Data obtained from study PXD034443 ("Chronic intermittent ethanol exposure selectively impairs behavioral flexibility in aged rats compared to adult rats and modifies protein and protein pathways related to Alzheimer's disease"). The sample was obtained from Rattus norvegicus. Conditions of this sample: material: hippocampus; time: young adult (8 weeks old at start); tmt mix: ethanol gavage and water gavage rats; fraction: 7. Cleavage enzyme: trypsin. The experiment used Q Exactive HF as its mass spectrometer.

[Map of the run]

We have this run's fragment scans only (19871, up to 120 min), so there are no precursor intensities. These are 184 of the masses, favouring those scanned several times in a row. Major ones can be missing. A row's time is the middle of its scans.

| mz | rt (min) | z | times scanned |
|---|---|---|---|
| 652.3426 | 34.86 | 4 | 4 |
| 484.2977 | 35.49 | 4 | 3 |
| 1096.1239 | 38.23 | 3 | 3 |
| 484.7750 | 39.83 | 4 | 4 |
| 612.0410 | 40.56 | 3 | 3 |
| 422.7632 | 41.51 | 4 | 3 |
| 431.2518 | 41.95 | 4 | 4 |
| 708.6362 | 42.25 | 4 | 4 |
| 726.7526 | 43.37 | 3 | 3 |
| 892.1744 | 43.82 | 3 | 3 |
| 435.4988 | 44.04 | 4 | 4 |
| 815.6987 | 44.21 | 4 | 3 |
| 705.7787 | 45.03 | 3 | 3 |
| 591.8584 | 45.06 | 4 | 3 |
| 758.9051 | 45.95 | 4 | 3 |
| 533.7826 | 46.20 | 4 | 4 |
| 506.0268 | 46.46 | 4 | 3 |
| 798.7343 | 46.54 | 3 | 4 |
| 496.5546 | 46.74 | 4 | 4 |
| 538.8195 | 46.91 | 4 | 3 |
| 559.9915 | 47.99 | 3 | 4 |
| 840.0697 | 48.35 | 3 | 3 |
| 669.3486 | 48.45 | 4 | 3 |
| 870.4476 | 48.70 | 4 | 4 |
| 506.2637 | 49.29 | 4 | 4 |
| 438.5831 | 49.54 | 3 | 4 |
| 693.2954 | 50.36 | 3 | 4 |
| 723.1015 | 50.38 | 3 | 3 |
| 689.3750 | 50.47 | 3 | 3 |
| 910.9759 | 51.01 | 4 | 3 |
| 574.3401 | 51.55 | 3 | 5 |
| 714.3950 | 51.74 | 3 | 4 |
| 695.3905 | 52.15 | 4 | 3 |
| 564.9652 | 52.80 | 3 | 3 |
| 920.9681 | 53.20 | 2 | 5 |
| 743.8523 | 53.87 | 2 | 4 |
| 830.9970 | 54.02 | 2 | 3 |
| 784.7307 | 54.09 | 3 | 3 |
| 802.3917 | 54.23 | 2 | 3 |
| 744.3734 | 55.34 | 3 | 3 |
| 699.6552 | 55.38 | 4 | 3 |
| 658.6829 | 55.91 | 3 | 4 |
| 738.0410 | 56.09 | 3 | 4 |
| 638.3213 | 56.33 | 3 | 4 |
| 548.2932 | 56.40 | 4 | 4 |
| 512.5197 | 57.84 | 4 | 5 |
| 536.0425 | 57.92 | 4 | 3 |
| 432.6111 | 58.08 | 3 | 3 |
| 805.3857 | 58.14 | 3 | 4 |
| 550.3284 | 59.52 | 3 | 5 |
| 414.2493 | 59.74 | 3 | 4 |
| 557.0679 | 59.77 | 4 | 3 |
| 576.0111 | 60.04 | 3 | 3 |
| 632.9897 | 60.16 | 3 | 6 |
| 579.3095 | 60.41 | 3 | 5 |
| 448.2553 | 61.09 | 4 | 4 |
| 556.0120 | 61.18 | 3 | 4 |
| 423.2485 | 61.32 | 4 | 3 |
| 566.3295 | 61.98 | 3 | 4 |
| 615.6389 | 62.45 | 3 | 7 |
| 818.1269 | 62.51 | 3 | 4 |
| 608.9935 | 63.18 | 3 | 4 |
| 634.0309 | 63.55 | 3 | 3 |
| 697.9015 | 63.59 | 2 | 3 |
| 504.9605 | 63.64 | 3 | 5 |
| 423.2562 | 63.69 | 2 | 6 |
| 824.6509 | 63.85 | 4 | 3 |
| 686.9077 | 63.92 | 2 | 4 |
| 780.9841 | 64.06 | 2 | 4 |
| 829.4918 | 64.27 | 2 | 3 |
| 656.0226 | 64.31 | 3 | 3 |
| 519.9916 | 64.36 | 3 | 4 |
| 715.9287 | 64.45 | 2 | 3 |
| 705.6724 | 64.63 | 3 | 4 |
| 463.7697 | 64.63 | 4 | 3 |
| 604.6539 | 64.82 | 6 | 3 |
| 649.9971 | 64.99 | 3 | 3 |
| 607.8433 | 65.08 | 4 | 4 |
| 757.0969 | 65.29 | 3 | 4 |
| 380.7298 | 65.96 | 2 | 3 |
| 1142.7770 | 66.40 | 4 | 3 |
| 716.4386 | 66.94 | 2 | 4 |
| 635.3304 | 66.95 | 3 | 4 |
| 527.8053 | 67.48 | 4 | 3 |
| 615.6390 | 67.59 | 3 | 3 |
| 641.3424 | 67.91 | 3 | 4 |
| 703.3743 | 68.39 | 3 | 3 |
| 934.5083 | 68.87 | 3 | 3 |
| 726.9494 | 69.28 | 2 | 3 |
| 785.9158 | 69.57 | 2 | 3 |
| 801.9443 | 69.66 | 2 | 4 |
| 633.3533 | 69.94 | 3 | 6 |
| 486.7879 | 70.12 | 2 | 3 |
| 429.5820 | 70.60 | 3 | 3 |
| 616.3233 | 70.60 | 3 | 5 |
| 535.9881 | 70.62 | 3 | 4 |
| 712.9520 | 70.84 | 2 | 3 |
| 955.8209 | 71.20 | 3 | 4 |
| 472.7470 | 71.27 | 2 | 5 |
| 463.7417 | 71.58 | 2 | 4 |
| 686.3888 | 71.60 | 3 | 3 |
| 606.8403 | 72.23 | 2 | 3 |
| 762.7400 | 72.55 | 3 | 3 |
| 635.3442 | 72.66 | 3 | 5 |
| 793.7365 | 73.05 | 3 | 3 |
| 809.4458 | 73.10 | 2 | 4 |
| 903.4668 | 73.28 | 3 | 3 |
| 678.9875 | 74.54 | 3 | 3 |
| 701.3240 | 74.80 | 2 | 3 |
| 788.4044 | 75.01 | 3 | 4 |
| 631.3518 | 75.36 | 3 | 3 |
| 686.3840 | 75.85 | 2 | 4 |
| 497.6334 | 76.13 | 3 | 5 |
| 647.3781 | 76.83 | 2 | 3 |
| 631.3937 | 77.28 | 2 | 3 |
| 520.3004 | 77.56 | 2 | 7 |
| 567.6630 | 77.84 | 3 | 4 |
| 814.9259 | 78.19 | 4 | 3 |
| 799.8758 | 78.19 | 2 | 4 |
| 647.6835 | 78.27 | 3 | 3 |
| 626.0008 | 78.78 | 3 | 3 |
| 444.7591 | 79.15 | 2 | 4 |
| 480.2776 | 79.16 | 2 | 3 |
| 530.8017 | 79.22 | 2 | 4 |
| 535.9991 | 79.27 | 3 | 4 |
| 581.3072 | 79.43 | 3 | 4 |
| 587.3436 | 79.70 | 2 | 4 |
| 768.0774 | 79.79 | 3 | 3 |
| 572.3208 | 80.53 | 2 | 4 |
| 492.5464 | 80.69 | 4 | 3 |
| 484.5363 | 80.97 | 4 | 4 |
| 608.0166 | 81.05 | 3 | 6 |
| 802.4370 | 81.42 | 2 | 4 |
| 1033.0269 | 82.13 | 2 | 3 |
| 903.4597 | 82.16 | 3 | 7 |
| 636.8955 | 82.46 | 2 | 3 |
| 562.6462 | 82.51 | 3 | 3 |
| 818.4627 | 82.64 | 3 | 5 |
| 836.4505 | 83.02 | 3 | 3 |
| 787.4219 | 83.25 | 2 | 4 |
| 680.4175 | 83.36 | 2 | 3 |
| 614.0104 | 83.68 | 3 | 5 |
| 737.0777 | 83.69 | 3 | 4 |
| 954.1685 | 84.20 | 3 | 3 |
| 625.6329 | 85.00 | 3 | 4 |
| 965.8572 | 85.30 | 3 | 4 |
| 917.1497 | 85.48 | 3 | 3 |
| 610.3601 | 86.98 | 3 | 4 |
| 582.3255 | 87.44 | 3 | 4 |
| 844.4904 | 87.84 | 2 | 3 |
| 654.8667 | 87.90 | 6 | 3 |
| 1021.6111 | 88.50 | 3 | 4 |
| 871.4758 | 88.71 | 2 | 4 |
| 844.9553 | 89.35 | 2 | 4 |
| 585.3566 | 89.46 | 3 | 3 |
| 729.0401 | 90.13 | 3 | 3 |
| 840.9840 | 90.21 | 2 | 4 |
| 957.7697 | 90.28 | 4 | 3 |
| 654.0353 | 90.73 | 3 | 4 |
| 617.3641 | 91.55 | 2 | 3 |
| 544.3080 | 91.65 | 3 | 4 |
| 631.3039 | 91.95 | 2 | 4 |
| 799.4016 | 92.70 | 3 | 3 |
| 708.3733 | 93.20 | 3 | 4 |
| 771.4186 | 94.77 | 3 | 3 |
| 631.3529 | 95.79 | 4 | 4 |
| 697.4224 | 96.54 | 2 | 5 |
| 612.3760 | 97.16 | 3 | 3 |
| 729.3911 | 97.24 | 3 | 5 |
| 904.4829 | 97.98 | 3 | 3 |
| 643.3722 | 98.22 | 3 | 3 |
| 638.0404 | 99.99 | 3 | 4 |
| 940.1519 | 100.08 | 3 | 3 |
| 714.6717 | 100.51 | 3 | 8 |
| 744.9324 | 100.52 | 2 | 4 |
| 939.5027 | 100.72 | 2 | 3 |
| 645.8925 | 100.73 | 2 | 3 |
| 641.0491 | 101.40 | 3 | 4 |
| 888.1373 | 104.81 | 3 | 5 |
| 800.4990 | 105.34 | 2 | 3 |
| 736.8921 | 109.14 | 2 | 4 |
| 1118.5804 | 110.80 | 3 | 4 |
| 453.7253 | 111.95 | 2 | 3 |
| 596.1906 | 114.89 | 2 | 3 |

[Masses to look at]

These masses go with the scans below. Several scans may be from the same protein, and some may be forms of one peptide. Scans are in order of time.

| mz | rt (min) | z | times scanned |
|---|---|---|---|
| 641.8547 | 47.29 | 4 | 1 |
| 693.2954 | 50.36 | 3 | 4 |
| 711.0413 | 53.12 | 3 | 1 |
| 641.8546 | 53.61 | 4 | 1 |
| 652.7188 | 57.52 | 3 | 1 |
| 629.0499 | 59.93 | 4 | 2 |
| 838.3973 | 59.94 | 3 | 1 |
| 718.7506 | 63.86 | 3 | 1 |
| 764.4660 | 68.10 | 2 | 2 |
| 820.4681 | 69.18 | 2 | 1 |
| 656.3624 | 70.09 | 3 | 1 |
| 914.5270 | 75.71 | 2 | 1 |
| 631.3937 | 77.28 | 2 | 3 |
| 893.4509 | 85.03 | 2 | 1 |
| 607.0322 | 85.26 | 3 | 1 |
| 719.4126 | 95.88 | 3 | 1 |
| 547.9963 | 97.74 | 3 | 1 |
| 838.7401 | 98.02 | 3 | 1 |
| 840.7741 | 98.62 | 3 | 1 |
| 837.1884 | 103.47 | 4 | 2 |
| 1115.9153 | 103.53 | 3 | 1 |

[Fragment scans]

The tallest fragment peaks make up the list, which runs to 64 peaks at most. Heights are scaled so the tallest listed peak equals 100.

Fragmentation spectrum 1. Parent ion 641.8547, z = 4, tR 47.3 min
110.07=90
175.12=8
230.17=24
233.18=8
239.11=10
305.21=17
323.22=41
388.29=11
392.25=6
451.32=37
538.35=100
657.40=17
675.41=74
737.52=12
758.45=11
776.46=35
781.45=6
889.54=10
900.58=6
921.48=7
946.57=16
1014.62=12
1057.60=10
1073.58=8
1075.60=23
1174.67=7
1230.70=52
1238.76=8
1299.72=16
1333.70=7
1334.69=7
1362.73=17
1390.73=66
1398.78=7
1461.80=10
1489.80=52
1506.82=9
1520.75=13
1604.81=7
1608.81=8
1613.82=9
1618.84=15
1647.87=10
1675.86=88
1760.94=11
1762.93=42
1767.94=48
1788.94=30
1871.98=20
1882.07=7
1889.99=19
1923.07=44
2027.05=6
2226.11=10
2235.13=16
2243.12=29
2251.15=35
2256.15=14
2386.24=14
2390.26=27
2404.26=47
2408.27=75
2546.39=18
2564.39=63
Candidate sequences:
1. (tmtpro)-K(tmtpro)YNTDC(cam)VQ(deam)GLTHSK(tmtpro) [confident]
From: Sodium/potassium-transporting ATPase subunit alpha-3 (Atp1a3, P06687)
Annotated peaks: 451.32 is y1+; 538.35 is y2+; 675.41 is y3+; 776.46 is y4+; 889.54 is y5+; 946.57 is y6+; 1075.60 is y7+; 1174.67 is y8+; 737.52 is b1+; 900.58 is b2+; 1014.62 is b3+; 1230.70 is b5+; 1390.73 is b6+; 1489.80 is b7+; 1618.84 is b8+; 1675.86 is b9+; 1788.94 is b10+; 1889.99 is b11+; 2027.05 is b12+; 657.40 is y3-H2O+; 758.45 is y4-H2O+; 1057.60 is y7-H2O+; 1871.98 is b11-H2O+; 1362.73 is a6+; 1461.80 is a7+; 1647.87 is a9+; 1760.94 is a10+; 2564.39 is precursor+; 239.11 is int TH; 110.07 is imm H; 305.21 is tag ion

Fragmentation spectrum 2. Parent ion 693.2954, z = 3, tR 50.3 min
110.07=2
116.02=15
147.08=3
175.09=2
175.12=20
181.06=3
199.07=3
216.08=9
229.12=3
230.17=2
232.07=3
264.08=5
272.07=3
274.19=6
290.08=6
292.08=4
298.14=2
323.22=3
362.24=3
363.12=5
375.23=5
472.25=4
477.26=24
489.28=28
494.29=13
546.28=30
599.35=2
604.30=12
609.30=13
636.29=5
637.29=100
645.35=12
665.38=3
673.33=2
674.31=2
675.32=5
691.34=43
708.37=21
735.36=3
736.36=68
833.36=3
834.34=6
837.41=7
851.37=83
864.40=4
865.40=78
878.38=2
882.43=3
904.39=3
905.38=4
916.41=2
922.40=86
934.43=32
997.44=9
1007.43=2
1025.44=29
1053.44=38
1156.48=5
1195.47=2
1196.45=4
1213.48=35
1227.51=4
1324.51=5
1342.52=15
Candidate sequences:
1. (tmtpro)-GDC(cam)VEC(cam)MAC(cam)SDNTVR [confident]
From: Mannose-6-phosphate isomerase (Mpi, Q68FX1)
Annotated peaks: 175.12 is y1+; 274.19 is y2+; 375.23 is y3+; 489.28 is y4+; 604.30 is y5+; 691.34 is y6+; 851.37 is y7+; 922.40 is y8+; 1053.44 is y9+; 1213.48 is y10+; 1342.52 is y11+; 362.24 is b1+; 477.26 is b2+; 637.29 is b3+; 736.36 is b4+; 865.40 is b5+; 1025.44 is b6+; 1156.48 is b7+; 1227.51 is b8+; 472.25 is y4-NH3+; 673.33 is y6-H2O+; 674.31 is y6-NH3+; 833.36 is y7-H2O+; 834.34 is y7-NH3+; 904.39 is y8-H2O+; 905.38 is y8-NH3+; 1195.47 is y10-H2O+; 1196.45 is y10-NH3+; 1324.51 is y11-H2O+; 1007.43 is b6-H2O+; 609.30 is a3+; 708.37 is a4+; 837.41 is a5+; 997.44 is a6+; 229.12 is int VE; 232.07 is int AC(cam); 264.08 is int C(cam)M-CO; 272.07 is int EC(cam)-H2O; 290.08 is int EC(cam); 292.08 is int C(cam)M; 363.12 is int C(cam)MA

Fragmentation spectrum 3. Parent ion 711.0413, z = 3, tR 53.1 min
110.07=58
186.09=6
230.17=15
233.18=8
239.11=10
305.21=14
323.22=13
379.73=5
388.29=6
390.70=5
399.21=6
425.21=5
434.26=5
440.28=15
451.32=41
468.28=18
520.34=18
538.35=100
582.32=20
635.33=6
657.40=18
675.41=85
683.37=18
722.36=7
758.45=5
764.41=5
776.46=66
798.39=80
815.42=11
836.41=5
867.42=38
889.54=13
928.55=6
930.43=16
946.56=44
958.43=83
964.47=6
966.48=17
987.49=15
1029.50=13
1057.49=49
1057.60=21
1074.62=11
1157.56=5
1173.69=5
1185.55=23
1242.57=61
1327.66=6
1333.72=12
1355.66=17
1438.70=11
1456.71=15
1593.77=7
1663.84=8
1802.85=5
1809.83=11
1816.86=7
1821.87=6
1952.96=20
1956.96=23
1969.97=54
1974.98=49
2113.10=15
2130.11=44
Relative to scan 1, this peptide measures about 433.29 Da lighter. The peaks in common include that scan's y1+, y2+, y3+, y4+, y5+ and y6+. Moved by the same mass: that scan's b8+ to 1185.55 (b7+ here), b9+ to 1242.57 (b8+ here), b10+ to 1355.66 (b9+ here), b11+ to 1456.71 (b10+ here), b12+ to 1593.77 (b11+ here).
Candidate sequences:
1. (tmtpro)-YNTDC(cam)VQGLTHSK(tmtpro) [confident]
From: Sodium/potassium-transporting ATPase subunit alpha-3 (Atp1a3, P06687)
Annotated peaks: 451.32 is y1+; 538.35 is y2+; 675.41 is y3+; 776.46 is y4+; 889.54 is y5+; 946.56 is y6+; 1074.62 is y7+; 1173.69 is y8+; 1333.72 is y9+; 1663.84 is y12+; 468.28 is b1+; 582.32 is b2+; 683.37 is b3+; 798.39 is b4+; 958.43 is b5+; 1057.49 is b6+; 1185.55 is b7+; 1242.57 is b8+; 1355.66 is b9+; 1456.71 is b10+; 1593.77 is b11+; 520.34 is y2-H2O+; 657.40 is y3-H2O+; 758.45 is y4-H2O+; 379.73 is y4-H2O++; 928.55 is y6-H2O+; 1057.60 is y7-NH3+; 1438.70 is b10-H2O+; 440.28 is a1+; 930.43 is a5+; 1029.50 is a6+; 1157.56 is a7+; 1327.66 is a9+; 186.09 is int QG; 239.11 is int TH; 110.07 is imm H; 305.21 is tag ion

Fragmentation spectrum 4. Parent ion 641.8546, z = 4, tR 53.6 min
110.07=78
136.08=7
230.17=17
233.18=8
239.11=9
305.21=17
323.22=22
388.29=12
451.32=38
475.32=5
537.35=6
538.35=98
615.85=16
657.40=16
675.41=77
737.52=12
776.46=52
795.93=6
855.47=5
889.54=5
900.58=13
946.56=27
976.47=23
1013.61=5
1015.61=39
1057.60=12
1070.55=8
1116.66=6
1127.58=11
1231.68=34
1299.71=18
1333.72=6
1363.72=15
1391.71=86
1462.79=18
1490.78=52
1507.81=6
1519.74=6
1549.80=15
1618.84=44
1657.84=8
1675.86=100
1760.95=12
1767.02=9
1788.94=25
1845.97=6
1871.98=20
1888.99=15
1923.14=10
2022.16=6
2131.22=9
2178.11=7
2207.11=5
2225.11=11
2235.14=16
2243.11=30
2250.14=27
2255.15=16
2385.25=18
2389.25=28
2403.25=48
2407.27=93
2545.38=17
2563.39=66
Same precursor as scan 1, but 6 min later. A modification may sit on another residue here, which would move the fragments between the two sites. Shared peaks include that scan's b9+, b10+, y1+, y2+, y3+, y4+, y5+ and y6+.
Candidate sequences:
1. (tmtpro)-K(tmtpro)YN(deam)TDC(cam)VQGLTHSK(tmtpro) [confident]
From: Sodium/potassium-transporting ATPase subunit alpha-3 (Atp1a3, P06687)
Annotated peaks: 451.32 is y1+; 538.35 is y2+; 675.41 is y3+; 776.46 is y4+; 889.54 is y5+; 946.56 is y6+; 1333.72 is y9+; 1549.80 is y11+; 737.52 is b1+; 900.58 is b2+; 1015.61 is b3+; 1116.66 is b4+; 1231.68 is b5+; 1391.71 is b6+; 1490.78 is b7+; 1618.84 is b8+; 1675.86 is b9+; 1788.94 is b10+; 657.40 is y3-H2O+; 1057.60 is y7-NH3+; 1657.84 is b9-H2O+; 1871.98 is b11-H2O+; 1363.72 is a6+; 1462.79 is a7+; 1760.95 is a10+; 855.47 is precursor+++; 239.11 is int TH; 110.07 is imm H; 136.08 is imm Y; 305.21 is tag ion

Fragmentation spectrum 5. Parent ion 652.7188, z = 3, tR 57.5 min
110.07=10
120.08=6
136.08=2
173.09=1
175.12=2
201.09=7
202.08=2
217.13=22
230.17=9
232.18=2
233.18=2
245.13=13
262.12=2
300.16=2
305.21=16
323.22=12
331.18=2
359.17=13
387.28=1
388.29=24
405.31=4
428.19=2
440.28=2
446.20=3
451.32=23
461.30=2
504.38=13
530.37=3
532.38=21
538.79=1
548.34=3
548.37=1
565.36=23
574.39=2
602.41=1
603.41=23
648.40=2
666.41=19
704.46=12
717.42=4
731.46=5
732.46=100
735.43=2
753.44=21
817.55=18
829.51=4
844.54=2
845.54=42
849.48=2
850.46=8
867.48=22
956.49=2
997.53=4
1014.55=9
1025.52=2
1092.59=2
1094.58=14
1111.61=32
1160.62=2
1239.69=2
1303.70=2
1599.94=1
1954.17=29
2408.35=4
Candidate sequences:
1. K(tmtpro)VAEIPFNSTNK(tmtpro) [leaning]
2. (tmtpro)-KVAEIPFNSTNK(tmtpro) [doubtful]
Same sequence; the site is what is uncertain.
From: Sodium/potassium-transporting ATPase subunit alpha-3 (Atp1a3, P06687) (or a close relative)
Annotated peaks under the best match: 451.32 is y1+; 565.36 is y2+; 666.41 is y3+; 753.44 is y4+; 867.48 is y5+; 1014.55 is y6+; 1111.61 is y7+; 532.38 is b2+; 603.41 is b3+; 732.46 is b4+; 845.54 is b5+; 548.34 is y2-NH3+; 648.40 is y3-H2O+; 735.43 is y4-H2O+; 849.48 is y5-H2O+; 850.46 is y5-NH3+; 997.53 is y6-NH3+; 1094.58 is y7-NH3+; 405.31 is a1+; 504.38 is a2+; 704.46 is a4+; 817.55 is a5+; 173.09 is int AE-CO; 201.09 is int AE; 202.08 is int NS; 217.13 is int PF-CO; 245.13 is int PF; 262.12 is int FN; 300.16 is int VAE; 359.17 is int PFN; 446.20 is int PFNS; 120.08 is imm F; 305.21 is tag ion

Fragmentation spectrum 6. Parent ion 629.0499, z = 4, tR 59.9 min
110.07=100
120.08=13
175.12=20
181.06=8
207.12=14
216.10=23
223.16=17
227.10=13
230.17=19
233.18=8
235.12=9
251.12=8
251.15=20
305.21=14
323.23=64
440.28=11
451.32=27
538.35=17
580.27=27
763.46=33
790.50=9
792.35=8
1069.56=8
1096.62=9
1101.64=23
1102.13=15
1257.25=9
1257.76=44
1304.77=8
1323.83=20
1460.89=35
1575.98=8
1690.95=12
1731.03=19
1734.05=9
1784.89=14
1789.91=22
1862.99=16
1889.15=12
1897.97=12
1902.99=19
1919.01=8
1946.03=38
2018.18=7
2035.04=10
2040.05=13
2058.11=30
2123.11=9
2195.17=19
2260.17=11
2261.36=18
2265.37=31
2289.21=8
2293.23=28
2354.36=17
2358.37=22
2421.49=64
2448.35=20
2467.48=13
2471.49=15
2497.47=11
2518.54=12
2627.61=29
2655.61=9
Candidate sequences:
1. (tmtpro)-DC(cam)PDGSDEAPEIC(cam)PQSK(tmtpro) [fairly confident]
From: Prolow-density lipoprotein receptor-related protein 1 (Lrp1, G3V928)
Annotated peaks: 451.32 is y1+; 538.35 is y2+; 763.46 is y4+; 580.27 is b2+; 792.35 is b4+; 305.21 is tag ion

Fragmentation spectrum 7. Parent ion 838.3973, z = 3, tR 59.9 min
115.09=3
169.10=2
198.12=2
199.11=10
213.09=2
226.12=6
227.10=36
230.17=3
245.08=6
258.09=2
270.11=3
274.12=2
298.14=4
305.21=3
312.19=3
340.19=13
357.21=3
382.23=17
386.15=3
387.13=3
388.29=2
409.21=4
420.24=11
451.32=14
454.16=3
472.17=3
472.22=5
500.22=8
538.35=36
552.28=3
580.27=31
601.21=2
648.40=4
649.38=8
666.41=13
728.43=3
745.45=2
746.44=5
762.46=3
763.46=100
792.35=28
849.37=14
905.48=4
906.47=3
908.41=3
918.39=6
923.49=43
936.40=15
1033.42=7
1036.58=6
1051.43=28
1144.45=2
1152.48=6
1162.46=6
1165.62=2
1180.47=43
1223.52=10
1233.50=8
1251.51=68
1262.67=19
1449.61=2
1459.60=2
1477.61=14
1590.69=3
The same neutral mass as scan 6, at another charge and at about the same time. Shared peaks include scan 6's b2+, b4+, y1+, y2+ and y4+.
Candidate sequences:
1. (tmtpro)-DC(cam)PDGSDEAPEIC(cam)PQSK(tmtpro) [confident]
From: Prolow-density lipoprotein receptor-related protein 1 (Lrp1, G3V928)
Annotated peaks: 451.32 is y1+; 538.35 is y2+; 666.41 is y3+; 763.46 is y4+; 382.23 is y4++; 923.49 is y5+; 1036.58 is y6+; 1165.62 is y7+; 1262.67 is y8+; 420.24 is b1+; 580.27 is b2+; 792.35 is b4+; 849.37 is b5+; 936.40 is b6+; 1051.43 is b7+; 1180.47 is b8+; 1251.51 is b9+; 1477.61 is b11+; 1590.69 is b12+; 648.40 is y3-H2O+; 649.38 is y3-NH3+; 745.45 is y4-H2O+; 746.44 is y4-NH3+; 905.48 is y5-H2O+; 906.47 is y5-NH3+; 918.39 is b6-H2O+; 1033.42 is b7-H2O+; 1162.46 is b8-H2O+; 1233.50 is b9-H2O+; 1459.60 is b11-H2O+; 552.28 is a2+; 908.41 is a6+; 1152.48 is a8+; 1223.52 is a9+; 1449.61 is a11+; 169.10 is int AP; 198.12 is int PQ-CO; 199.11 is int PE-CO; 213.09 is int PD; 226.12 is int PQ; 227.10 is int PE; 245.08 is int DE; 258.09 is int C(cam)P; 270.11 is int PDG; 274.12 is int IC(cam); 298.14 is int EAP; 340.19 is int PEI; 386.15 is int C(cam)PQ; 472.17 is int PDGSD; 500.22 is int PEIC(cam); 601.21 is int PDGSDE; 305.21 is tag ion

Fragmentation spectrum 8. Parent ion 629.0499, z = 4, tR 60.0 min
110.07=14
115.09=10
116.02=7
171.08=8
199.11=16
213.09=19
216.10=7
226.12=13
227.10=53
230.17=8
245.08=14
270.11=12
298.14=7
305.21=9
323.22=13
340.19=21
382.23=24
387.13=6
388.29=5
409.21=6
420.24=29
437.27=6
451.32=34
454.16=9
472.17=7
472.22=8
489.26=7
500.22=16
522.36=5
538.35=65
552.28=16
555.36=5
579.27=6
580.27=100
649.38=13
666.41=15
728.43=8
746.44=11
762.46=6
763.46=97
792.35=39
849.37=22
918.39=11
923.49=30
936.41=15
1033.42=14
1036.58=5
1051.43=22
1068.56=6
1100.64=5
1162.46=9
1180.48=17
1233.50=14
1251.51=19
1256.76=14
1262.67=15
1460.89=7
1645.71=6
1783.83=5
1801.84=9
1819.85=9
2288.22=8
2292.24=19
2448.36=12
The same precursor as scan 6 and at about the same time. The peaks in common include that scan's b2+, b4+, y1+, y2+ and y4+.
Candidate sequences:
1. (tmtpro)-DC(cam)PDGSDEAPEIC(cam)PQSK(tmtpro) [confident]
From: Prolow-density lipoprotein receptor-related protein 1 (Lrp1, G3V928)
Annotated peaks: 451.32 is y1+; 538.35 is y2+; 666.41 is y3+; 763.46 is y4+; 382.23 is y4++; 923.49 is y5+; 1036.58 is y6+; 1262.67 is y8+; 420.24 is b1+; 580.27 is b2+; 792.35 is b4+; 849.37 is b5+; 936.41 is b6+; 1051.43 is b7+; 1180.48 is b8+; 1251.51 is b9+; 649.38 is y3-NH3+; 746.44 is y4-NH3+; 1819.85 is y14-NH3+; 918.39 is b6-H2O+; 1033.42 is b7-H2O+; 1162.46 is b8-H2O+; 1233.50 is b9-H2O+; 552.28 is a2+; 199.11 is int PE-CO; 213.09 is int PD; 216.10 is int QS; 226.12 is int PQ; 227.10 is int PE; 245.08 is int DE; 270.11 is int PDG; 298.14 is int EAP; 340.19 is int PEI; 472.17 is int PDGSD; 500.22 is int PEIC(cam); 305.21 is tag ion

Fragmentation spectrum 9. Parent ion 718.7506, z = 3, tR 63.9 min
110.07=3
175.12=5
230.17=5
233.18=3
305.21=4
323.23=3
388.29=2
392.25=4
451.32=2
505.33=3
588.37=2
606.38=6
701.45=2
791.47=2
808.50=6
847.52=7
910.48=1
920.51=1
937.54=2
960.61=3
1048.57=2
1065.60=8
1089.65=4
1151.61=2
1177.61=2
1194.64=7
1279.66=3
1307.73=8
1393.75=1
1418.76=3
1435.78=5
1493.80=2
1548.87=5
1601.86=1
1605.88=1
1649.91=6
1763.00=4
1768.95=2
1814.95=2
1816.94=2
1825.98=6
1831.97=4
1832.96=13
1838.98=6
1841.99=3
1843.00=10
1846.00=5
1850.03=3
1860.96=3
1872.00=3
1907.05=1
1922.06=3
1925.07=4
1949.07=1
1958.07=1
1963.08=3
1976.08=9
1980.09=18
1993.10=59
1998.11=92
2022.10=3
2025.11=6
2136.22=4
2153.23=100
Candidate sequences:
1. (tmtpro)-SLTLQLEQESNK(tmtpro)R [confident]
From: Rho-associated protein kinase 1 (Rock1, Q63644)
Annotated peaks: 175.12 is y1+; 808.50 is y4+; 937.54 is y5+; 1065.60 is y6+; 1194.64 is y7+; 1307.73 is y8+; 1435.78 is y9+; 1548.87 is y10+; 1649.91 is y11+; 1763.00 is y12+; 392.25 is b1+; 505.33 is b2+; 606.38 is b3+; 847.52 is b5+; 960.61 is b6+; 1089.65 is b7+; 791.47 is y4-NH3+; 920.51 is y5-NH3+; 1048.57 is y6-NH3+; 1177.61 is y7-NH3+; 1418.76 is y9-NH3+; 588.37 is b3-H2O+; 701.45 is b4-H2O+; 305.21 is tag ion

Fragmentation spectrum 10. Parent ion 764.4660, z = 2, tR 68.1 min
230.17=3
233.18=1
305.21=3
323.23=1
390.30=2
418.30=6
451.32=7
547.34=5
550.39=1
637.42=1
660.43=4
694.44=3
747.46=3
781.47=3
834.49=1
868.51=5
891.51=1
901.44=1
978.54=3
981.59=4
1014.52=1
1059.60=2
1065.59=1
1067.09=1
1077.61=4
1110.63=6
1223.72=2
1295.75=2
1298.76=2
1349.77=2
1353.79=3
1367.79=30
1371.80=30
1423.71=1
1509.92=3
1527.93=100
Candidate sequences:
1. (tmtpro)-IELSSGSVK(tmtpro) [confident]
From: Sodium/potassium-transporting ATPase subunit alpha-3 (Atp1a3, P06687)
Annotated peaks: 451.32 is y1+; 550.39 is y2+; 637.42 is y3+; 694.44 is y4+; 781.47 is y5+; 868.51 is y6+; 981.59 is y7+; 1110.63 is y8+; 418.30 is b1+; 547.34 is b2+; 660.43 is b3+; 747.46 is b4+; 834.49 is b5+; 891.51 is b6+; 978.54 is b7+; 1077.61 is b8+; 1059.60 is b8-H2O+; 390.30 is a1+; 1527.93 is precursor+; 305.21 is tag ion

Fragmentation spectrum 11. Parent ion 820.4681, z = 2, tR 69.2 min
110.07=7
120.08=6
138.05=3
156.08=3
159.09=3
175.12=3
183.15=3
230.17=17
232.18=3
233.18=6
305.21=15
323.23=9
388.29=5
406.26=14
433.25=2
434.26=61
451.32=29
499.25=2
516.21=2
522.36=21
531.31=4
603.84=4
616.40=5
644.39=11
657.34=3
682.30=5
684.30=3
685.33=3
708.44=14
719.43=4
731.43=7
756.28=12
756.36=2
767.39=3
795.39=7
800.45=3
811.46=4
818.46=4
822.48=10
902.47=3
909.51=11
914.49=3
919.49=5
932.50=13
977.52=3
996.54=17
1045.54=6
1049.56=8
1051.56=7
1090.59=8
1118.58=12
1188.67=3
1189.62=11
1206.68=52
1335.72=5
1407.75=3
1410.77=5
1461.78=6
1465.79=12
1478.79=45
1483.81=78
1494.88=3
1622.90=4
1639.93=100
Candidate sequences:
1. (tmtpro)-EPLSSNWAK(tmtpro) [confident]
From: 6-phosphogluconate dehydrogenase, decarboxylating (Q7TP11)
Annotated peaks: 451.32 is y1+; 522.36 is y2+; 708.44 is y3+; 822.48 is y4+; 909.51 is y5+; 996.54 is y6+; 1206.68 is y8+; 603.84 is y8++; 434.26 is b1+; 531.31 is b2+; 644.39 is b3+; 731.43 is b4+; 818.46 is b5+; 932.50 is b6+; 1118.58 is b7+; 1189.62 is b8+; 1188.67 is y8-H2O+; 800.45 is b5-H2O+; 914.49 is b6-H2O+; 406.26 is a1+; 616.40 is a3+; 1090.59 is a7+; 811.46 is precursor-H2O++; 1639.93 is precursor+; 499.25 is int PLSSN; 685.33 is int PLSSNW; 159.09 is imm W; 305.21 is tag ion

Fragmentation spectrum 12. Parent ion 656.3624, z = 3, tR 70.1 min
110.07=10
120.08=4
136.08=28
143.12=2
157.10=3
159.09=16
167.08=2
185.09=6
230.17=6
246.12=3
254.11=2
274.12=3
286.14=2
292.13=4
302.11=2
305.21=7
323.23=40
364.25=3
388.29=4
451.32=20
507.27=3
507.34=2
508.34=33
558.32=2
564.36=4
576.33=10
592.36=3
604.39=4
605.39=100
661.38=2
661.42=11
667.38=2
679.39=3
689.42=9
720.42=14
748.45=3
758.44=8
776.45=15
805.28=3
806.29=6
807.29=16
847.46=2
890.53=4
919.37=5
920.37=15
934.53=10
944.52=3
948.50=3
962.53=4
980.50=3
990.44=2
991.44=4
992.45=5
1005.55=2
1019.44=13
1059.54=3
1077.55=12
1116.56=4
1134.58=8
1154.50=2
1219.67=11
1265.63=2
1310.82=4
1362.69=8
Candidate sequences:
1. (tmtpro)-PSSISWDGLDPGK(tmtpro) [confident]
From: Phosphatidylethanolamine-binding protein 1 (Pebp1, P31044)
Annotated peaks: 451.32 is y1+; 508.34 is y2+; 605.39 is y3+; 720.42 is y4+; 890.53 is y6+; 1005.55 is y7+; 576.33 is b3+; 689.42 is b4+; 776.45 is b5+; 962.53 is b6+; 1077.55 is b7+; 1134.58 is b8+; 1362.69 is b10+; 558.32 is b3-H2O+; 758.44 is b5-H2O+; 944.52 is b6-H2O+; 1059.54 is b7-H2O+; 1116.56 is b8-H2O+; 661.42 is a4+; 748.45 is a5+; 934.53 is a6+; 246.12 is int SW-CO; 274.12 is int SW; 286.14 is int DGL; 302.11 is int WD; 159.09 is imm W; 305.21 is tag ion

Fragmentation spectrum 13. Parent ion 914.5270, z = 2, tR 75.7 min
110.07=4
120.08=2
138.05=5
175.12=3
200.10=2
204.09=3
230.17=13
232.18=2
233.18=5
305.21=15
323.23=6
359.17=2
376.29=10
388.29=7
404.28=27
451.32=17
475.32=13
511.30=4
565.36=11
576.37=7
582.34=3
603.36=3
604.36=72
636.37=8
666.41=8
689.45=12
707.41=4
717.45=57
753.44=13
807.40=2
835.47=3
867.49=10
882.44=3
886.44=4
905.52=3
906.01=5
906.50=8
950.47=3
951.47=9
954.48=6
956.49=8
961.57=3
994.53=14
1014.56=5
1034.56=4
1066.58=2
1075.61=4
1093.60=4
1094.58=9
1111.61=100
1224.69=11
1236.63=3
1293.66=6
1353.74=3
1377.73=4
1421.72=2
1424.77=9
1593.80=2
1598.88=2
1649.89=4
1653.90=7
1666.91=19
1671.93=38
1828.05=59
Candidate sequences:
1. (tmtpro)-VAEIPFNSTNK(tmtpro) [confident]
From: Sodium/potassium-transporting ATPase subunit alpha-3 (Atp1a3, P06687) (or a close relative)
Annotated peaks: 451.32 is y1+; 565.36 is y2+; 666.41 is y3+; 753.44 is y4+; 867.49 is y5+; 1014.56 is y6+; 1111.61 is y7+; 1224.69 is y8+; 1353.74 is y9+; 1424.77 is y10+; 404.28 is b1+; 475.32 is b2+; 604.36 is b3+; 717.45 is b4+; 961.57 is b6+; 1075.61 is b7+; 1377.73 is b10+; 1093.60 is y7-H2O+; 1094.58 is y7-NH3+; 376.29 is a1+; 576.37 is a3+; 689.45 is a4+; 905.52 is precursor-H2O++; 906.01 is precursor-NH3++; 1828.05 is precursor+; 359.17 is int PFN; 120.08 is imm F; 305.21 is tag ion

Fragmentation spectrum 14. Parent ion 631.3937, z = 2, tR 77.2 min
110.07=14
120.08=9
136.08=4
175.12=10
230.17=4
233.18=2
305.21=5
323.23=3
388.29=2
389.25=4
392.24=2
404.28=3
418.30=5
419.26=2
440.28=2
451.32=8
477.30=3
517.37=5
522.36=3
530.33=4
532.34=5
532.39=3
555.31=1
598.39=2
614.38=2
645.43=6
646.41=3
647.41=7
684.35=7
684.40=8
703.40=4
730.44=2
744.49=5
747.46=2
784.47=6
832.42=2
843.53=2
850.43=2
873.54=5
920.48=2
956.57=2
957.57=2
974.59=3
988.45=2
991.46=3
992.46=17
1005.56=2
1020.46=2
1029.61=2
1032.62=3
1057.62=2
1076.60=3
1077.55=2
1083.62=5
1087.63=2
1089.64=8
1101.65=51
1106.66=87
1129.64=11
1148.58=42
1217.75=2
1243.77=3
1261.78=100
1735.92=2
Candidate sequences:
1. (tmtpro)-NLLVETIR [fairly confident]
From: C-type lectin domain containing 16A (Clec16a, A0A8I5ZW56)
Annotated peaks: 175.12 is y1+; 389.25 is y3+; 730.44 is y6+; 843.53 is y7+; 419.26 is b1+; 532.34 is b2+; 645.43 is b3+; 744.49 is b4+; 873.54 is b5+; 974.59 is b6+; 956.57 is b6-H2O+; 1261.78 is precursor+; 305.21 is tag ion

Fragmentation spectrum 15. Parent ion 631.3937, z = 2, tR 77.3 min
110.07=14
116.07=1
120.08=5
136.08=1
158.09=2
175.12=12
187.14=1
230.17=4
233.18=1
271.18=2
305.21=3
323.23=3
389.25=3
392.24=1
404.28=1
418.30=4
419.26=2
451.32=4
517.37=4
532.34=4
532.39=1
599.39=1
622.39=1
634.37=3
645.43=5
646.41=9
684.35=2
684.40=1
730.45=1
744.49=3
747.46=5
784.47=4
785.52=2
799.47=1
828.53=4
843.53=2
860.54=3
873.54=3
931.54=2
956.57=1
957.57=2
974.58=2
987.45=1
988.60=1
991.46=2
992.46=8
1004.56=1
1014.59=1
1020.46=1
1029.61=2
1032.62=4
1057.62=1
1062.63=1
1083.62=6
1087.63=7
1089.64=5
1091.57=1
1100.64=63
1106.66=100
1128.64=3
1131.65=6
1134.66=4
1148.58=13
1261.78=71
The same precursor as scan 14 and at about the same time. Recurring here: that scan's b3+, b4+, b5+, b6+, y1+, y3+, y6+ and y7+.
Candidate sequences:
1. (tmtpro)-NLLVETIR [fairly confident]
From: C-type lectin domain containing 16A (Clec16a, A0A8I5ZW56)
Annotated peaks: 175.12 is y1+; 389.25 is y3+; 730.45 is y6+; 843.53 is y7+; 419.26 is b1+; 532.34 is b2+; 645.43 is b3+; 744.49 is b4+; 873.54 is b5+; 974.58 is b6+; 158.09 is y1-NH3+; 271.18 is y2-NH3+; 956.57 is b6-H2O+; 622.39 is precursor-H2O++; 1261.78 is precursor+; 305.21 is tag ion

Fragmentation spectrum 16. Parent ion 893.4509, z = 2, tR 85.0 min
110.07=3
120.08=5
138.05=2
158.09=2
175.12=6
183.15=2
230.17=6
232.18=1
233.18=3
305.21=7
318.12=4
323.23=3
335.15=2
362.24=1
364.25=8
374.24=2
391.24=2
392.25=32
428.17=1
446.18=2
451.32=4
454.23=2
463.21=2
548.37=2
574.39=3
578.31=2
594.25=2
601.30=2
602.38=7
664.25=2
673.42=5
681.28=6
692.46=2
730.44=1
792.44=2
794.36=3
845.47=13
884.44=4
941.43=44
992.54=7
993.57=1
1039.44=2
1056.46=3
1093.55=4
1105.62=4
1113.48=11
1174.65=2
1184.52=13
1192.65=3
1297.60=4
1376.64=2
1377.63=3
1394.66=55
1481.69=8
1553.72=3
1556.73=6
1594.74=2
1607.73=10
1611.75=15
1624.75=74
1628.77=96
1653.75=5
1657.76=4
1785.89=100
Candidate sequences:
1. (tmtpro)-SPLAGDFISMQC(cam)R [confident]
From: Actin-like protein 6B (Actl6b, P86173)
Annotated peaks: 175.12 is y1+; 335.15 is y2+; 463.21 is y3+; 594.25 is y4+; 681.28 is y5+; 794.36 is y6+; 941.43 is y7+; 1056.46 is y8+; 1113.48 is y9+; 1184.52 is y10+; 1297.60 is y11+; 1394.66 is y12+; 392.25 is b1+; 602.38 is b3+; 673.42 is b4+; 730.44 is b5+; 845.47 is b6+; 992.54 is b7+; 1105.62 is b8+; 1192.65 is b9+; 158.09 is y1-NH3+; 318.12 is y2-NH3+; 446.18 is y3-NH3+; 664.25 is y5-NH3+; 1039.44 is y8-NH3+; 1376.64 is y12-H2O+; 1377.63 is y12-NH3+; 1174.65 is b9-H2O+; 1594.74 is b12-NH3+; 364.25 is a1+; 574.39 is a3+; 884.44 is precursor-H2O++; 1785.89 is precursor+; 454.23 is int PLAGD; 601.30 is int PLAGDF; 120.08 is imm F; 305.21 is tag ion
Probable second peptide in the scan: (tmtpro)-SADTLWDIQK(tmtpro), charge 2, m/z 893.01; its peaks: 451.32 is y1+; 578.31 is b3+; 692.46 is y3+; 792.44 is b5+; 993.57 is y5+; 1093.55 is b7+

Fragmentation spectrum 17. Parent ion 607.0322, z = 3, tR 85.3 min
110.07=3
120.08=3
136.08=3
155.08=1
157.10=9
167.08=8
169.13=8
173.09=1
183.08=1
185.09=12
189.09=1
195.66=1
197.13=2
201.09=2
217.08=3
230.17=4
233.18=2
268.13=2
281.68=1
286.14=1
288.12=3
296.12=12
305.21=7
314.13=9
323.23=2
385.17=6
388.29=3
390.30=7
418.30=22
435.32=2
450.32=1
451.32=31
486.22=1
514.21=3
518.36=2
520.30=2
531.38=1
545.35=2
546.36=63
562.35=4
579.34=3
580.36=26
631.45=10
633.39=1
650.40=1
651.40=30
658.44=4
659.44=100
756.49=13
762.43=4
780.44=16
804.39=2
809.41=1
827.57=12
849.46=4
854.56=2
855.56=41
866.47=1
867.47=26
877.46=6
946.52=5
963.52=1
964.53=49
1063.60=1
Candidate sequences:
1. (tmtpro)-IQLPVPSEAEK(tmtpro) [confident]
From: C-type lectin domain containing 16A (Clec16a, A0A8I5ZW56)
Annotated peaks: 451.32 is y1+; 580.36 is y2+; 651.40 is y3+; 780.44 is y4+; 867.47 is y5+; 964.53 is y6+; 1063.60 is y7+; 418.30 is b1+; 546.36 is b2+; 659.44 is b3+; 756.49 is b4+; 855.56 is b5+; 562.35 is y2-H2O+; 281.68 is y2-H2O++; 633.39 is y3-H2O+; 762.43 is y4-H2O+; 849.46 is y5-H2O+; 946.52 is y6-H2O+; 390.30 is a1+; 518.36 is a2+; 631.45 is a3+; 827.57 is a5+; 157.10 is int PS-CO; 167.08 is int PS-H2O; 169.13 is int PV-CO; 173.09 is int EA-CO; 183.08 is int EA-H2O; 185.09 is int PS; 189.09 is int SE-CO; 197.13 is int PV; 201.09 is int EA; 217.08 is int SE; 288.12 is int SEA; 296.12 is int PSE-H2O; 314.13 is int PSE; 385.17 is int PSEA; 514.21 is int PSEAE; 305.21 is tag ion

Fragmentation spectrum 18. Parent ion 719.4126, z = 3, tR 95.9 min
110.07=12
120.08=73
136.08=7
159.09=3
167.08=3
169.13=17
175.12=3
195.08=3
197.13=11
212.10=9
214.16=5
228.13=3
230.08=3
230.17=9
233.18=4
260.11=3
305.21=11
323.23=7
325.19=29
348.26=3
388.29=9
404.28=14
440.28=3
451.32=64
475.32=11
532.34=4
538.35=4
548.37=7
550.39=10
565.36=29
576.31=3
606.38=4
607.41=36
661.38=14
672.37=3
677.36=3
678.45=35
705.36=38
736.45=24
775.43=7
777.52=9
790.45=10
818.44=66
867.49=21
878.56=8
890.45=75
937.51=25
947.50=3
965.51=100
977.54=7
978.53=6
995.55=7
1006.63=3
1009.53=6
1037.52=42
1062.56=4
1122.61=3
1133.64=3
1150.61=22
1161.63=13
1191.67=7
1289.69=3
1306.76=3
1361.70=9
Candidate sequences:
1. (tmtpro)-VAGENDFLQTVINK(tmtpro) [confident]
From: Dedicator of cyto-kinesis 1 (Dock1, A0ABK0LYE1)
Annotated peaks: 451.32 is y1+; 565.36 is y2+; 678.45 is y3+; 777.52 is y4+; 878.56 is y5+; 1006.63 is y6+; 404.28 is b1+; 475.32 is b2+; 532.34 is b3+; 661.38 is b4+; 775.43 is b5+; 890.45 is b6+; 1037.52 is b7+; 1150.61 is b8+; 1361.70 is b10-H2O+; 1009.53 is a7+; 1122.61 is a8+; 228.13 is int IN; 230.08 is int ND; 120.08 is imm F; 305.21 is tag ion

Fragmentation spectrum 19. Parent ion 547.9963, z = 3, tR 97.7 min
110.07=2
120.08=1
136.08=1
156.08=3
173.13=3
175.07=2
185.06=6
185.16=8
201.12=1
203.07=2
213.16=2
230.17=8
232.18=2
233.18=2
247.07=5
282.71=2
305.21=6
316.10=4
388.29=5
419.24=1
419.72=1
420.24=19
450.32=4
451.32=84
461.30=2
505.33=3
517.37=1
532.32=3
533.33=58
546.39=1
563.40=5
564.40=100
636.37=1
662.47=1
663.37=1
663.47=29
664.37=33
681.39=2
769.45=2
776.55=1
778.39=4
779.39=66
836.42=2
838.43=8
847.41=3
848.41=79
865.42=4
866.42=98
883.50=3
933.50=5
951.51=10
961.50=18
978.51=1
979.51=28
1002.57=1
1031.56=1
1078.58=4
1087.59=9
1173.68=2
Candidate sequences:
1. (tmtpro)-DIMDSLVLK(tmtpro) [confident]
From: Leucine rich repeat containing 47 (Lrrc47, F1LT49)
Annotated peaks: 451.32 is y1+; 564.40 is y2+; 282.71 is y2++; 663.47 is y3+; 776.55 is y4+; 420.24 is b1+; 533.33 is b2+; 664.37 is b3+; 779.39 is b4+; 866.42 is b5+; 979.51 is b6+; 1078.58 is b7+; 546.39 is y2-H2O+; 848.41 is b5-H2O+; 961.50 is b6-H2O+; 505.33 is a2+; 636.37 is a3+; 838.43 is a5+; 951.51 is a6+; 173.13 is int SL-CO; 175.07 is int DS-CO; 185.06 is int DS-H2O; 185.16 is int LV-CO; 201.12 is int SL; 203.07 is int DS; 213.16 is int LV; 247.07 is int MD; 305.21 is tag ion

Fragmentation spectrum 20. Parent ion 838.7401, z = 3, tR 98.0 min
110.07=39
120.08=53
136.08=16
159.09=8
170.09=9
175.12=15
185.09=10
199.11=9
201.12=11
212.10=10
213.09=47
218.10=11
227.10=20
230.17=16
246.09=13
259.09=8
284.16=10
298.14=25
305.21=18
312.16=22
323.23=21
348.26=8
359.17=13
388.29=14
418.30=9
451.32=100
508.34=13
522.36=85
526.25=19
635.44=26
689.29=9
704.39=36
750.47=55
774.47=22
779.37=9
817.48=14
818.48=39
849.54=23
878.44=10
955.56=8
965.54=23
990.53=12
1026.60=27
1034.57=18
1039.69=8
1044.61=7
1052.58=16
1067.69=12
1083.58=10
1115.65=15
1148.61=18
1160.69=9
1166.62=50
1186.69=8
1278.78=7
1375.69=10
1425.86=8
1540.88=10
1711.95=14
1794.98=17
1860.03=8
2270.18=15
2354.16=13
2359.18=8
Candidate sequences:
1. NMIENSMFEEEPDVVDLAK(tmtpro) [confident]
From: Leucyl-cystinyl aminopeptidase (Lnpep, P97629)
Annotated peaks: 451.32 is y1+; 522.36 is y2+; 635.44 is y3+; 750.47 is y4+; 849.54 is y5+; 1160.69 is y8+; 246.09 is b2+; 359.17 is b3+; 689.29 is b6+; 218.10 is a2+; 312.16 is int PDV; 526.25 is int PDVVD; 120.08 is imm F; 305.21 is tag ion

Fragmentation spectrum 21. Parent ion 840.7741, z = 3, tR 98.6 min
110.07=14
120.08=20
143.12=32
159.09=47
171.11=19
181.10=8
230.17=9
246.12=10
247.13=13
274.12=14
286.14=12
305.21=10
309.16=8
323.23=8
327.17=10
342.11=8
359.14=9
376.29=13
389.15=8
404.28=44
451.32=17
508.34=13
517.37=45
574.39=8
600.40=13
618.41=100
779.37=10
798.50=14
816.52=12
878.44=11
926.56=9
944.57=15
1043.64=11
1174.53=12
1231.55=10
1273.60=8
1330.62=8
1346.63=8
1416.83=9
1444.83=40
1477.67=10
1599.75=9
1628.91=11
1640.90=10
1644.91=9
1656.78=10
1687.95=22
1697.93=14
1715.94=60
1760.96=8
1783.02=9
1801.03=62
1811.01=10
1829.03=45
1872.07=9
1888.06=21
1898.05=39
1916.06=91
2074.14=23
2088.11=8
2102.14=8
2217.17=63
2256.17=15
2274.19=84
Candidate sequences:
1. (tmtpro)-VLTPTQVMNRPSSISWDGLD [confident]
From: Phosphatidylethanolamine-binding protein 1 (Pebp1, P31044)
Annotated peaks: 247.13 is y2+; 1346.63 is y12+; 1477.67 is y13+; 404.28 is b1+; 517.37 is b2+; 618.41 is b3+; 816.52 is b5+; 944.57 is b6+; 1043.64 is b7+; 1444.83 is b10+; 1628.91 is b12+; 1715.94 is b13+; 1829.03 is b14+; 1916.06 is b15+; 2102.14 is b16+; 2217.17 is b17+; 2274.19 is b18+; 286.14 is y3-H2O+; 600.40 is b3-H2O+; 798.50 is b5-H2O+; 926.56 is b6-H2O+; 1697.93 is b13-H2O+; 1811.01 is b14-H2O+; 1898.05 is b15-H2O+; 2256.17 is b18-H2O+; 376.29 is a1+; 1416.83 is a10+; 1687.95 is a13+; 1801.03 is a14+; 1888.06 is a15+; 2074.14 is a16+; 143.12 is int GL-CO; 171.11 is int GL; 246.12 is int SW-CO; 274.12 is int SW; 309.16 is int PTQ-H2O; 327.17 is int PTQ; 359.14 is int WDG; 389.15 is int SWD; 159.09 is imm W; 305.21 is tag ion

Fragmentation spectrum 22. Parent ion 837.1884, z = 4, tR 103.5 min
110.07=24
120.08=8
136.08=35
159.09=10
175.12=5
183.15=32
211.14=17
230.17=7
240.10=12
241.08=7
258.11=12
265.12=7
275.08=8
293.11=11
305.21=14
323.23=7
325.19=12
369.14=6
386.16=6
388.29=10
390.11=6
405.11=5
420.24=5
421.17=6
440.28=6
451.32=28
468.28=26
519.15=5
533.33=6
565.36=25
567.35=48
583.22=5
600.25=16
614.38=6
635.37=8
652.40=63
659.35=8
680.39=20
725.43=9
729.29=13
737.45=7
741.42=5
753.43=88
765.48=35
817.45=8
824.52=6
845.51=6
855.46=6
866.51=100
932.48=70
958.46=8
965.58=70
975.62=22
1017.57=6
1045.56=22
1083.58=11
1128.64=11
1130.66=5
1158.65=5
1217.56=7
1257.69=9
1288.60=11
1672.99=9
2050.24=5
Candidate sequences:
1. (tmtpro)-YVWLVYEQEQPLNC(cam)DEPILSNK(tmtpro) [confident]
From: Phosphatidylethanolamine-binding protein 1 (Pebp1, P31044)
Annotated peaks: 451.32 is y1+; 565.36 is y2+; 652.40 is y3+; 765.48 is y4+; 975.62 is y6+; 468.28 is b1+; 567.35 is b2+; 753.43 is b3+; 866.51 is b4+; 965.58 is b5+; 1128.64 is b6+; 1257.69 is b7+; 635.37 is y3-NH3+; 440.28 is a1+; 725.43 is a3+; 183.15 is int PL-CO; 211.14 is int PL; 240.10 is int EQ-H2O; 258.11 is int EQ; 265.12 is int YE-CO; 275.08 is int NC(cam); 293.11 is int YE; 325.19 is int PLN; 390.11 is int NC(cam)D; 405.11 is int C(cam)DE; 421.17 is int YEQ; 519.15 is int NC(cam)DE; 600.25 is int PLNC(cam)D; 729.29 is int PLNC(cam)DE; 136.08 is imm Y; 159.09 is imm W; 305.21 is tag ion

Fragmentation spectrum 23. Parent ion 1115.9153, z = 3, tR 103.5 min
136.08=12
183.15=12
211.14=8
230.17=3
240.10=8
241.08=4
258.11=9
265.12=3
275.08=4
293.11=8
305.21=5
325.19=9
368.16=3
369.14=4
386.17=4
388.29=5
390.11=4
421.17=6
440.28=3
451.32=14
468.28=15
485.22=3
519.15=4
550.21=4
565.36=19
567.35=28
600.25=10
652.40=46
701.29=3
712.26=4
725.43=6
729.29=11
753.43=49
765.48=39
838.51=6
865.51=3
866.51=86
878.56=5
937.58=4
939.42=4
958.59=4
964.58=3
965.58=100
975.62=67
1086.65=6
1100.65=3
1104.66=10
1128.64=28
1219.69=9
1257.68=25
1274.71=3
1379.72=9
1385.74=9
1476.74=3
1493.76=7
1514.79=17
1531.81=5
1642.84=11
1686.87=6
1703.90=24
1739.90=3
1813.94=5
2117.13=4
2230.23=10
Same neutral mass as scan 22, in a different charge state and at about the same time. Recurring here: that scan's b5+, b6+, b7+, y1+, y2+, y3+, y4+ and y6+.
Candidate sequences:
1. (tmtpro)-YVWLVYEQEQPLNC(cam)DEPILSNK(tmtpro) [confident]
From: Phosphatidylethanolamine-binding protein 1 (Pebp1, P31044)
Annotated peaks: 451.32 is y1+; 565.36 is y2+; 652.40 is y3+; 765.48 is y4+; 878.56 is y5+; 975.62 is y6+; 1104.66 is y7+; 1219.69 is y8+; 1379.72 is y9+; 1493.76 is y10+; 1703.90 is y12+; 468.28 is b1+; 567.35 is b2+; 753.43 is b3+; 866.51 is b4+; 965.58 is b5+; 1128.64 is b6+; 1257.68 is b7+; 1385.74 is b8+; 1514.79 is b9+; 1642.84 is b10+; 1739.90 is b11+; 958.59 is y6-NH3+; 1086.65 is y7-H2O+; 1476.74 is y10-NH3+; 1686.87 is y12-NH3+; 1813.94 is y13-H2O+; 440.28 is a1+; 725.43 is a3+; 838.51 is a4+; 937.58 is a5+; 1100.65 is a6+; 183.15 is int PL-CO; 211.14 is int PL; 240.10 is int EQ-H2O; 258.11 is int EQ; 265.12 is int YE-CO; 275.08 is int NC(cam); 293.11 is int YE; 325.19 is int PLN; 368.16 is int QEQ-H2O; 386.17 is int QEQ; 390.11 is int NC(cam)D; 421.17 is int YEQ; 485.22 is int PLNC(cam); 519.15 is int NC(cam)DE; 550.21 is int YEQE; 600.25 is int PLNC(cam)D; 729.29 is int PLNC(cam)DE; 136.08 is imm Y; 305.21 is tag ion

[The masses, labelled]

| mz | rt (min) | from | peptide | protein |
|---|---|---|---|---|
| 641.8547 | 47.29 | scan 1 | (tmtpro)-K(tmtpro)YNTDC(cam)VQ(deam)GLTHSK(tmtpro) | Atp1a3 |
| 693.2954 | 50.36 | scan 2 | (tmtpro)-GDC(cam)VEC(cam)MAC(cam)SDNTVR | Mpi |
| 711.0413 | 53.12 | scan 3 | (tmtpro)-YNTDC(cam)VQGLTHSK(tmtpro) | Atp1a3 |
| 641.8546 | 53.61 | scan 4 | (tmtpro)-K(tmtpro)YN(deam)TDC(cam)VQGLTHSK(tmtpro) | Atp1a3 |
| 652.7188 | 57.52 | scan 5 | K(tmtpro)VAEIPFNSTNK(tmtpro) (site uncertain) | Atp1a3 (or a close relative) |
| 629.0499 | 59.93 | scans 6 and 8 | (tmtpro)-DC(cam)PDGSDEAPEIC(cam)PQSK(tmtpro) | Lrp1 |
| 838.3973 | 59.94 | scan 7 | (tmtpro)-DC(cam)PDGSDEAPEIC(cam)PQSK(tmtpro) | Lrp1 |
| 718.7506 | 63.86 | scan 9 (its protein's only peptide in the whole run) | (tmtpro)-SLTLQLEQESNK(tmtpro)R | Rock1 (rests on one peptide) |
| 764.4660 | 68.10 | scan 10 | (tmtpro)-IELSSGSVK(tmtpro) | Atp1a3 |
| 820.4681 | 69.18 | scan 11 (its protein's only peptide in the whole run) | (tmtpro)-EPLSSNWAK(tmtpro) | 6-phosphogluconate dehydrogenase, decarboxylating (Q7TP11) (rests on one peptide) |
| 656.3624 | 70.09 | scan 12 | (tmtpro)-PSSISWDGLDPGK(tmtpro) | Pebp1 |
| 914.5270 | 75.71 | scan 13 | (tmtpro)-VAEIPFNSTNK(tmtpro) | Atp1a3 (or a close relative) |
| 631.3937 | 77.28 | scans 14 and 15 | (tmtpro)-NLLVETIR | Clec16a |
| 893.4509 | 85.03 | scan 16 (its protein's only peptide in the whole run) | (tmtpro)-SPLAGDFISMQC(cam)R | Actl6b (rests on one peptide) |
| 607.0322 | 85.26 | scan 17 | (tmtpro)-IQLPVPSEAEK(tmtpro) | Clec16a |
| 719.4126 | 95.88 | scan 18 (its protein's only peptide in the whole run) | (tmtpro)-VAGENDFLQTVINK(tmtpro) | Dock1 (rests on one peptide) |
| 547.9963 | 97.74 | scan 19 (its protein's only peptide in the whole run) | (tmtpro)-DIMDSLVLK(tmtpro) | Lrrc47 (rests on one peptide) |
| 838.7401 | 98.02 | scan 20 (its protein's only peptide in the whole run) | NMIENSMFEEEPDVVDLAK(tmtpro) | Lnpep (rests on one peptide) |
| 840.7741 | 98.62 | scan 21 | (tmtpro)-VLTPTQVMNRPSSISWDGLD | Pebp1 |
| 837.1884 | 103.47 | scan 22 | (tmtpro)-YVWLVYEQEQPLNC(cam)DEPILSNK(tmtpro) | Pebp1 |
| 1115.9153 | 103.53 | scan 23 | (tmtpro)-YVWLVYEQEQPLNC(cam)DEPILSNK(tmtpro) | Pebp1 |

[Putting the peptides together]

- Scans 1, 3, 4, 5, 10 and 13: 5 peptides of Sodium/potassium-transporting ATPase subunit alpha-3 (Atp1a3, P06687). These scans cover residues 44-57, 450-458 and 466-477 of its 1013 residues. 2 of the peptides could also come from a close relative.
- Scans 12, 21, 22 and 23: 3 peptides of Phosphatidylethanolamine-binding protein 1 (Pebp1, P31044). These scans cover residues 40-62 and 120-141 of its 187 residues.
- Scans 14, 15 and 17: 2 peptides of C-type lectin domain containing 16A (Clec16a, A0A8I5ZW56). These scans cover residues 45-52 and 520-530 of its 1060 residues.